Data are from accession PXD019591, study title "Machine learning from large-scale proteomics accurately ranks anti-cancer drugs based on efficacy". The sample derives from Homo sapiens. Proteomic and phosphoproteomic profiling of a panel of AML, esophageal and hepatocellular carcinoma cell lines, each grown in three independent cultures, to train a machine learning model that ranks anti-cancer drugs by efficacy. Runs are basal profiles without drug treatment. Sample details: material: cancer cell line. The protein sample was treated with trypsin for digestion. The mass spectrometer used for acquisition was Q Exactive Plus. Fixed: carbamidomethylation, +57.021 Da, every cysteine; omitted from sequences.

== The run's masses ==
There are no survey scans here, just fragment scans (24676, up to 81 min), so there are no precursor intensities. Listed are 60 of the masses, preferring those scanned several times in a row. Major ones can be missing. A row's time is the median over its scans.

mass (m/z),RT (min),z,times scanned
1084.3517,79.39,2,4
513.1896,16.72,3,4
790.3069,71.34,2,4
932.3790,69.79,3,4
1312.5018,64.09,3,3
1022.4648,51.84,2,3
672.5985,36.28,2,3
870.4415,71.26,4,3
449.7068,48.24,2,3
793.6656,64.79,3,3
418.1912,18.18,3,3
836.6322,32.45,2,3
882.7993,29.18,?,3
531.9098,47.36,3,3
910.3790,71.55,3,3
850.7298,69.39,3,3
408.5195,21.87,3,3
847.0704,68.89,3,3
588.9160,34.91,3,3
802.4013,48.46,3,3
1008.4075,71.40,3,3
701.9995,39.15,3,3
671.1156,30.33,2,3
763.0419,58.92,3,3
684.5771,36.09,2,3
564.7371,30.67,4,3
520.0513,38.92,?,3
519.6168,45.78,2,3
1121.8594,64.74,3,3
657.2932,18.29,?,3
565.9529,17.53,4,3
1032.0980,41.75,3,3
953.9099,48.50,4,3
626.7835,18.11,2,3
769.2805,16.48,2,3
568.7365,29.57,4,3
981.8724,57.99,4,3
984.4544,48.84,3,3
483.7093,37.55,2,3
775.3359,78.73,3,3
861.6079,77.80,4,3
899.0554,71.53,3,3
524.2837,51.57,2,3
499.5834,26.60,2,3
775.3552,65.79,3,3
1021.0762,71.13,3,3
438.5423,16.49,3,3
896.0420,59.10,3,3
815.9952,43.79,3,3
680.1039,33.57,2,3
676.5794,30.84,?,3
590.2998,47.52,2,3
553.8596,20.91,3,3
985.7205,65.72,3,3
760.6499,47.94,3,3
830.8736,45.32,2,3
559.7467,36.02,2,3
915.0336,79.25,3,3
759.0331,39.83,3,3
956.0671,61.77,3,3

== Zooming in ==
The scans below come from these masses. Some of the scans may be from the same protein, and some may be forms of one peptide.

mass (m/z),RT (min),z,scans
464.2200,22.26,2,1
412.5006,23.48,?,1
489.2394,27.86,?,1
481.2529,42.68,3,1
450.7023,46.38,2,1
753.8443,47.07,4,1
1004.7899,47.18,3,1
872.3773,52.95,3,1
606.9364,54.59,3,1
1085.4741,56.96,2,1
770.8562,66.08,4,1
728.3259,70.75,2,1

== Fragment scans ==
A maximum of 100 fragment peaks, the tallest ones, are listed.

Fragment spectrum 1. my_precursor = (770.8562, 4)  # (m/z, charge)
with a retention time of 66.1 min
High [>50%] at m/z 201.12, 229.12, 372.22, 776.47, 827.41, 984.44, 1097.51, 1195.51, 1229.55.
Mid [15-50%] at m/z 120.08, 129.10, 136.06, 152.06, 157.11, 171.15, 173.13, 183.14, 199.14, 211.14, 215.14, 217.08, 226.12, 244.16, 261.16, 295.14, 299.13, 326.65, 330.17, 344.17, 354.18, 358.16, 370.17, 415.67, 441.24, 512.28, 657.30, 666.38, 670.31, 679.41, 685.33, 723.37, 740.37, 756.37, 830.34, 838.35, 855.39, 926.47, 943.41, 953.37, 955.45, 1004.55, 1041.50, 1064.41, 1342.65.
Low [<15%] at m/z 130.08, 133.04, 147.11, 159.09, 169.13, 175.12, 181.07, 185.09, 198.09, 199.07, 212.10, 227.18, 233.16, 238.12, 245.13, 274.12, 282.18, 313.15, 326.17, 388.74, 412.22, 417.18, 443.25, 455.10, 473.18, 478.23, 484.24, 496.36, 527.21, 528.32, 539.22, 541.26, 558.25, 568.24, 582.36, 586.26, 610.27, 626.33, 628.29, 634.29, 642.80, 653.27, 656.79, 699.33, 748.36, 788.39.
Peptide: VEEPSQCLASGTAISELIIEDNNAS(+79.97)PQK (99%)
Peaks accounted for: 147.11 [y1], 372.22 [y3], 539.22 [y4], 610.27 [y5], 838.35 [y7], 953.37 [y8], 1195.51 [y10], 229.12 [b2], 358.16 [b3], 670.31 [b6], 830.34 [b7], 943.41 [b8], 129.10 [y1-H2O], 130.08 [y1-NH3], 441.24 [y4-H3PO4], 512.28 [y5-H3PO4], 626.33 [y6-H3PO4], 740.37 [y7-H3PO4], 855.39 [y8-H3PO4], 984.44 [y9-H3PO4], 1064.41 [y9-H2O], 1097.51 [y10-H3PO4], 653.27 [b6-NH3], 201.12 [a2], 330.17 [a3], 295.14 [PSQ-H2O internal], 313.15 [PSQ internal], 443.25 [ISEL internal], 473.18 [PSQC internal], 133.04 [imm C(cam)]

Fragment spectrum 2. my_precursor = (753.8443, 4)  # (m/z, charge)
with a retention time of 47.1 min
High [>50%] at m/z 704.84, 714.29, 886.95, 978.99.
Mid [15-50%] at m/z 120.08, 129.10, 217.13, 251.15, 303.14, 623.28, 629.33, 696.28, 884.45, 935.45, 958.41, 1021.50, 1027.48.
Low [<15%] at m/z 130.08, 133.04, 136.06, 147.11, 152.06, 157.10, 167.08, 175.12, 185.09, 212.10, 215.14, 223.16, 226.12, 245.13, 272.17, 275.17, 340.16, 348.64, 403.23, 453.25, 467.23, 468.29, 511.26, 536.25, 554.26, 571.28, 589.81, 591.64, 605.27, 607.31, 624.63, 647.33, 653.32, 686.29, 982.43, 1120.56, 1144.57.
Peptide: HISESCPFPSPGGQLAEVHSVS(+79.97)PEQGAK (75%) / HISESCPFPSPGGQLAEVHS(+79.97)VSPEQGAK (15%)
Same sequence; the site is what is uncertain.
Peaks accounted for (top candidate): 147.11 [y1], 275.17 [y3], 403.23 [y4], 629.33 [y6], 982.43 [y9], 251.15 [b2], 467.23 [b4], 554.26 [b5], 714.29 [b6], 958.41 [b8], 129.10 [y1-H2O], 130.08 [y1-NH3], 884.45 [y9-H3PO4], 1021.50 [y10-H3PO4], 511.26 [y10-H3PO4^2+], 1120.56 [y11-H3PO4], 886.95 [y18-H3PO4^2+], 978.99 [y20-H3PO4^2+], 536.25 [b5-H2O], 696.28 [b6-H2O], 348.64 [b6-H2O^2+], 223.16 [a2], 686.29 [a6], 157.10 [PS-CO internal], 167.08 [PS-H2O internal], 185.09 [PS internal], 212.10 [PGG internal], 217.13 [PF-CO internal], 245.13 [PF internal], 340.16 [PGGQ internal], 453.25 [PGGQL internal], 120.08 [imm F], 133.04 [imm C(cam)]

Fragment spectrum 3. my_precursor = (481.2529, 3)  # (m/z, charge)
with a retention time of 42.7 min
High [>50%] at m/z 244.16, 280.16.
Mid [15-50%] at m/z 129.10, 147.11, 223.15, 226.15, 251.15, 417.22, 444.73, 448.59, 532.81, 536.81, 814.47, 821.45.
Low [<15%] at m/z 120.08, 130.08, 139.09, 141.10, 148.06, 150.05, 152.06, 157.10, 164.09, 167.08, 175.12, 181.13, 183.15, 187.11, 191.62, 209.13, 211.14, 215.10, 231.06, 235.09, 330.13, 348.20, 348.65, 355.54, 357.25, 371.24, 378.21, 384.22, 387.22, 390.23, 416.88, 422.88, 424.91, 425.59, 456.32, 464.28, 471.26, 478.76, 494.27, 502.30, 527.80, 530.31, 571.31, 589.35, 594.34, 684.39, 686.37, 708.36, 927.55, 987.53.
Peptide: S(+79.97)PLHIKDDVLPK (99%)
Peaks accounted for: 147.11 [y1], 244.16 [y2], 357.25 [y3], 456.32 [y4], 686.37 [y6], 814.47 [y7], 927.55 [y8], 464.28 [y8^2+], 532.81 [y9^2+], 355.54 [y9^3+], 589.35 [y10^2+], 425.59 [y11^3+], 129.10 [y1-H2O], 130.08 [y1-NH3], 226.15 [y2-H2O], 167.08 [b2-H3PO4], 280.16 [b3-H3PO4], 417.22 [b4-H3PO4], 530.31 [b5-H3PO4], 387.22 [b7-H3PO4^2+], 444.73 [b8-H3PO4^2+], 987.53 [b9-H3PO4], 494.27 [b9-H3PO4^2+], 448.59 [p-H3PO4^3+], 183.15 [PL-CO internal], 187.11 [DV-CO internal], 211.14 [PL internal], 215.10 [DV internal], 223.15 [LH-CO internal], 231.06 [DD internal], 251.15 [LH internal], 330.13 [DDV internal], 348.20 [PLH internal]

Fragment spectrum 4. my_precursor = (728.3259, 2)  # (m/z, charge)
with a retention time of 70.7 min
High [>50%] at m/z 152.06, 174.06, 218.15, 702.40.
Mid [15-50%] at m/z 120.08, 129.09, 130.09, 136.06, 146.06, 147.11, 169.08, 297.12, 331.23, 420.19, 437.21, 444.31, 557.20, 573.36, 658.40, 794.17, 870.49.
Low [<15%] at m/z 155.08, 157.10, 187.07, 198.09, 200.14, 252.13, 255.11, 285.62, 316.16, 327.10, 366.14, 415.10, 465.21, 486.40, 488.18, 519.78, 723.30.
Peptide: (+42.01)-MEGQS(+79.97)VEELLAK (99%)
Peaks accounted for: 147.11 [y1], 218.15 [y2], 331.23 [y3], 444.31 [y4], 573.36 [y5], 702.40 [y6], 174.06 [b1], 488.18 [b4], 130.09 [y1-NH3], 200.14 [y2-H2O], 870.49 [y8-H3PO4], 557.20 [b5-H3PO4], 146.06 [a1], 187.07 [EG internal]

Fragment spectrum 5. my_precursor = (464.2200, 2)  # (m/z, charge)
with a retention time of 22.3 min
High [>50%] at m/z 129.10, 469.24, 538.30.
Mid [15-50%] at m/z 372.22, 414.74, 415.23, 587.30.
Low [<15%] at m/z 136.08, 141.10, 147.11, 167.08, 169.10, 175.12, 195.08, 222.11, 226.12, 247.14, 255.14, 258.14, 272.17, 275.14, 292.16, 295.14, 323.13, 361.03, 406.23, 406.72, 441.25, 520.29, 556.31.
Peptide: KYPS(+79.97)PQK (90%)
Peaks accounted for: 147.11 [y1], 372.22 [y3], 292.16 [b2], 129.10 [y1-H2O], 258.14 [y2-NH3], 441.25 [y4-H3PO4], 538.30 [y5-H3PO4], 275.14 [b2-NH3], 415.23 [p-H3PO4^2+], 136.08 [imm Y]

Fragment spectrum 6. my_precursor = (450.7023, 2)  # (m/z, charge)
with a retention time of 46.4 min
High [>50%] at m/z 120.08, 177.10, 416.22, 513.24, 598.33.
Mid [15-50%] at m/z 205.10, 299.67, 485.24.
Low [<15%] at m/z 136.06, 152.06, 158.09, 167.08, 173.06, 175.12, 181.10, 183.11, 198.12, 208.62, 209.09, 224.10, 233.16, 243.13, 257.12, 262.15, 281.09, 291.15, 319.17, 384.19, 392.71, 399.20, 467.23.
Peptide: GFLS(+79.97)PGSR (99%)
Peaks accounted for: 175.12 [y1], 262.15 [y2], 319.17 [y3], 416.22 [y4], 208.62 [y4^2+], 205.10 [b2], 158.09 [y1-NH3], 399.20 [y4-NH3], 485.24 [y5-H3PO4], 243.13 [y5-H3PO4^2+], 598.33 [y6-H3PO4], 299.67 [y6-H3PO4^2+], 177.10 [a2], 281.09 [LS(+79.97) internal], 120.08 [imm F]

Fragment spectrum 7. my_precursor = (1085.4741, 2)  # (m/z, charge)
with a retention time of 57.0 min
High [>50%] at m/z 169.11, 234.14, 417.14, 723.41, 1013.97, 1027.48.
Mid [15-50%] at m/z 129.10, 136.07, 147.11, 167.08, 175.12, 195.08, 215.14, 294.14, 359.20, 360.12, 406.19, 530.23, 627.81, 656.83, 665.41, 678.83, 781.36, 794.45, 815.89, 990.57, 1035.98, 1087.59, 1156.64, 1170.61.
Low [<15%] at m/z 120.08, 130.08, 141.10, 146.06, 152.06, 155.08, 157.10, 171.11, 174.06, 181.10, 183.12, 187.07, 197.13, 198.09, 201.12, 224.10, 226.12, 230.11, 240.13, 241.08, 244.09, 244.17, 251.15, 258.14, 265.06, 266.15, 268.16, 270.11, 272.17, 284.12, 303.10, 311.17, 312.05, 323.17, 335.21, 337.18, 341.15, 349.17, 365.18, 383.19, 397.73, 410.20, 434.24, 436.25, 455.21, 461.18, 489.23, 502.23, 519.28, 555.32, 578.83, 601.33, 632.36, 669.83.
Peptide: (+42.01)-MEGGLADGEPDRTS(+79.97)LLGDSK (80%) / (+42.01)-MEGGLADGEPDRT(+79.97)SLLGDSK (20%)
Same sequence; the site is what is uncertain.
Peaks accounted for (top candidate): 147.11 [y1], 234.14 [y2], 349.17 [y3], 406.19 [y4], 519.28 [y5], 632.36 [y6], 174.06 [b1], 303.10 [b2], 360.12 [b3], 417.14 [b4], 530.23 [b5], 129.10 [y1-H2O], 130.08 [y1-NH3], 781.36 [y7-H2O], 1170.61 [y11-H3PO4], 678.83 [y13-H3PO4^2+], 146.06 [a1], 502.23 [a5], 244.09 [EGG internal], 284.12 [GEP internal]

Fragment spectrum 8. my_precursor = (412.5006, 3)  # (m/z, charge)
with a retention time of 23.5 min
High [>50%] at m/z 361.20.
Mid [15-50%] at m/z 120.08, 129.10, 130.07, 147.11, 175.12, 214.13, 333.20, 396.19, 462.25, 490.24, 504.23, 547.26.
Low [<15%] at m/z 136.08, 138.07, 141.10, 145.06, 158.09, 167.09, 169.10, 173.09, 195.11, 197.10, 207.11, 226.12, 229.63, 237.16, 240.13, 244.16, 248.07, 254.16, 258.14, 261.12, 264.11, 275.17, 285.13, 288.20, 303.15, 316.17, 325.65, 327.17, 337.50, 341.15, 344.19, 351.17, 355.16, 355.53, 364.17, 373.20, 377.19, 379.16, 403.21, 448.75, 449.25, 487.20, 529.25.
Peptide: RGFEGSCS(+79.97)QK (65%) / RGFEGS(+79.97)CSQK (30%)
Same sequence; the site is what is uncertain.
Peaks accounted for (top candidate): 147.11 [y1], 275.17 [y2], 214.13 [b2], 361.20 [b3], 490.24 [b4], 547.26 [b5], 129.10 [y1-H2O], 258.14 [y2-NH3], 344.19 [y3-H3PO4], 197.10 [b2-NH3], 529.25 [b5-H2O], 333.20 [a3], 462.25 [a4], 145.06 [GS internal], 248.07 [SC internal], 120.08 [imm F]

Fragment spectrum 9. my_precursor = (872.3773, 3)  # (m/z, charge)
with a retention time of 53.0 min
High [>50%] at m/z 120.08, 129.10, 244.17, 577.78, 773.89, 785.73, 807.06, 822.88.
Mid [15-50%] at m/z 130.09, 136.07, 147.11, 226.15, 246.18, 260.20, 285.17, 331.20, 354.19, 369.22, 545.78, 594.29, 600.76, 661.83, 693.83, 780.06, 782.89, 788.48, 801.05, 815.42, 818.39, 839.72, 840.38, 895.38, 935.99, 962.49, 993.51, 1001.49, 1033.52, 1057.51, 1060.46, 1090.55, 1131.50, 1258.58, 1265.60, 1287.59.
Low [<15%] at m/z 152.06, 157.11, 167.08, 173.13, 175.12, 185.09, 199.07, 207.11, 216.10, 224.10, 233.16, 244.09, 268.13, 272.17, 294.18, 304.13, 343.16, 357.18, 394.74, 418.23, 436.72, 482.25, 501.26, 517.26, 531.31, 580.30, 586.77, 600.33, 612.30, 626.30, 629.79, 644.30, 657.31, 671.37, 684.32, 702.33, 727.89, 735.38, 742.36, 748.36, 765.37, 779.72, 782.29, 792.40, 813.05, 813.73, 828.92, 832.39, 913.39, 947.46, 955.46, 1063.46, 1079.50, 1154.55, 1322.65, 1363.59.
Peptide: RQS(+79.97)FGGSLFAYS(+79.97)PGGAHGM(+15.99)LSSPK (95%)
Peaks accounted for: 147.11 [y1], 244.17 [y2], 331.20 [y3], 418.23 [y4], 531.31 [y5], 735.38 [y7], 436.72 [y8^2+], 1057.51 [y11], 1154.55 [y12], 577.78 [y12^2+], 285.17 [b2], 913.39 [b8], 1060.46 [b9], 1131.50 [b10], 129.10 [y1-H2O], 130.09 [y1-NH3], 226.15 [y2-H2O], 671.37 [y7-CH4SO], 993.51 [y11-CH4SO], 545.78 [y12-CH4SO^2+], 612.30 [y13-H3PO4^2+], 693.83 [y14-H3PO4^2+], 354.19 [b3-H3PO4], 501.26 [b4-H3PO4], 702.33 [b7-H3PO4], 782.29 [b7-H2O], 815.42 [b8-H3PO4], 895.38 [b8-H2O], 962.49 [b9-H3PO4], 1033.52 [b10-H3PO4], 517.26 [b10-H3PO4^2+], 1363.59 [b12-H3PO4], 839.72 [p-H3PO4^3+], 120.08 [imm F], 136.07 [imm Y]

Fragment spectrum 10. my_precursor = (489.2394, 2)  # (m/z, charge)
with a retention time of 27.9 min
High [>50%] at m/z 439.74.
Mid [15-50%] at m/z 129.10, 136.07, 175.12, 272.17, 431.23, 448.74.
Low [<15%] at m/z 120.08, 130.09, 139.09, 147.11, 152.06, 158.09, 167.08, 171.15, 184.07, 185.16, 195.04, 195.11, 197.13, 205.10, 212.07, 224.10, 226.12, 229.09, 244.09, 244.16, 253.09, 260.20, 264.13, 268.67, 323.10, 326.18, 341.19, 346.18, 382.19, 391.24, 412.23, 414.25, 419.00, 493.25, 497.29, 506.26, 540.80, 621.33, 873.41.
Peptide: NNQETMIK (80%)
Peaks accounted for: 147.11 [y1], 260.20 [y2], 391.24 [y3], 621.33 [y5], 229.09 [b2], 129.10 [y1-H2O], 130.09 [y1-NH3], 212.07 [b2-NH3]

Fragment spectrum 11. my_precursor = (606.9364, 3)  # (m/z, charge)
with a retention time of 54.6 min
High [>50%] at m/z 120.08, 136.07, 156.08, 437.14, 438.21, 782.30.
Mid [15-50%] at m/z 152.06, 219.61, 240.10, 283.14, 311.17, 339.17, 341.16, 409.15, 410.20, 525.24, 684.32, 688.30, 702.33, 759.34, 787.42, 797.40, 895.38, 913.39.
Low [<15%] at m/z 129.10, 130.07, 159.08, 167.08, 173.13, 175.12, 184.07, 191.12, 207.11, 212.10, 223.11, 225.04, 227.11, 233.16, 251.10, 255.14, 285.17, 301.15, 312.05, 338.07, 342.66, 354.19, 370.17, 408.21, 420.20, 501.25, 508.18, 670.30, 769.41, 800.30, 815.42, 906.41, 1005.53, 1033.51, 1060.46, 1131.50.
Compared with scan 9, this peptide measures about 796.32 Da lighter. Shared peaks include that scan's b2, b8, b9 and b10.
Peptide: RQS(+79.97)FGGSLFAYSPGGAH (99%)
Peaks accounted for: 156.08 [y1], 227.11 [y2], 341.16 [y4], 438.21 [y5], 219.61 [y5^2+], 525.24 [y6], 688.30 [y7], 759.34 [y8], 906.41 [y9], 684.32 [y14^2+], 285.17 [b2], 800.30 [b7], 913.39 [b8], 1060.46 [b9], 1131.50 [b10], 670.30 [y7-H2O], 354.19 [b3-H3PO4], 501.25 [b4-H3PO4], 702.33 [b7-H3PO4], 782.30 [b7-H2O], 815.42 [b8-H3PO4], 895.38 [b8-H2O], 408.21 [b8-H3PO4^2+], 1033.51 [b10-H3PO4], 212.10 [PGG internal], 223.11 [YS-CO internal], 251.10 [YS internal], 283.14 [PGGA internal], 120.08 [imm F], 136.07 [imm Y]

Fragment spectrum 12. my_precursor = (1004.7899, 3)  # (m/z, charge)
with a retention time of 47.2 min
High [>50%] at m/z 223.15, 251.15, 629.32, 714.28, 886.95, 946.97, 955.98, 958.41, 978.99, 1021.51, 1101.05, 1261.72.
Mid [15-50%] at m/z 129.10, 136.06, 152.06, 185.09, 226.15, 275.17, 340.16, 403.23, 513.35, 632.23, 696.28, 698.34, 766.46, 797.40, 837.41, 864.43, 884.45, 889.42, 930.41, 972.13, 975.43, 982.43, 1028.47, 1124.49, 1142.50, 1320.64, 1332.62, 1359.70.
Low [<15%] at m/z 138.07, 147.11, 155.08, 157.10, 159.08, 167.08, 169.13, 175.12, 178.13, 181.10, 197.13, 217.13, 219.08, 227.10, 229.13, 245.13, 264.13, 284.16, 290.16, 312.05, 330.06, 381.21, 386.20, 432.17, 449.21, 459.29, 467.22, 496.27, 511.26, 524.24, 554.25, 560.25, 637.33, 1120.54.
Peptide: HISESCPFPSPGGQLAEVHSVS(+79.97)PEQGAK (98%)
Peaks accounted for: 147.11 [y1], 275.17 [y3], 403.23 [y4], 629.32 [y6], 982.43 [y9], 560.25 [y10^2+], 251.15 [b2], 467.22 [b4], 554.25 [b5], 714.28 [b6], 958.41 [b8], 1142.50 [b10], 129.10 [y1-H2O], 386.20 [y4-NH3], 698.34 [y7-H3PO4], 797.40 [y8-H3PO4], 884.45 [y9-H3PO4], 1021.51 [y10-H3PO4], 511.26 [y10-H3PO4^2+], 1320.64 [y13-H3PO4], 886.95 [y18-H3PO4^2+], 978.99 [y20-H3PO4^2+], 1101.05 [y22-H3PO4^2+], 1332.62 [y26-H3PO4^2+], 449.21 [b4-H2O], 696.28 [b6-H2O], 1124.49 [b10-H2O], 223.15 [a2], 930.41 [a8], 972.13 [p-H3PO4^3+], 155.08 [PG internal], 157.10 [PS-CO internal], 167.08 [PS-H2O internal], 185.09 [PS internal], 217.13 [PF-CO internal], 227.10 [PE internal], 245.13 [PF internal], 340.16 [PGGQ internal]

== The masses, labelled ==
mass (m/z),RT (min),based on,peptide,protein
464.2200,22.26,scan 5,KYPS(+79.97)PQK,RBM27
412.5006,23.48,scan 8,RGFEGSCS(+79.97)QK (site uncertain),HTATSF1
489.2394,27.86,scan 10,NNQETMIK (uncertain),"RIF1, if the peptide is right"
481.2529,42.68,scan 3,S(+79.97)PLHIKDDVLPK,RIF1
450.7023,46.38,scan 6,GFLS(+79.97)PGSR,RIF1
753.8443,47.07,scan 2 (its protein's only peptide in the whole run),HISESCPFPSPGGQLAEVHSVS(+79.97)PEQGAK (site uncertain),DDX59 (rests on one peptide)
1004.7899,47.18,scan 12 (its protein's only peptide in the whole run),HISESCPFPSPGGQLAEVHSVS(+79.97)PEQGAK,DDX59 (rests on one peptide)
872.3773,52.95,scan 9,RQS(+79.97)FGGSLFAYS(+79.97)PGGAHGM(+15.99)LSSPK,ARID3A
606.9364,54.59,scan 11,RQS(+79.97)FGGSLFAYSPGGAH,ARID3A
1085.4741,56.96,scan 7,(+42.01)-MEGGLADGEPDRTS(+79.97)LLGDSK (site uncertain),OSBPL8
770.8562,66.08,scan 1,VEEPSQCLASGTAISELIIEDNNAS(+79.97)PQK,RIF1
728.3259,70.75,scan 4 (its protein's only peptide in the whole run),(+42.01)-MEGQS(+79.97)VEELLAK,RRS1 (rests on one peptide)

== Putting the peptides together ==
- Scans 1, 3 and 6: 3 peptides of Telomere-associated protein RIF1 (RIF1, Q5UIP0). These scans cover residues 1454-1465, 2120-2147 and 2257-2264 of its 2472 residues. Scan 10 may belong here too.
- Scans 9 and 11: 2 peptides of AT-rich interactive domain-containing protein 3A (ARID3A, Q99856). These scans cover residues 351-374 of its 593 residues.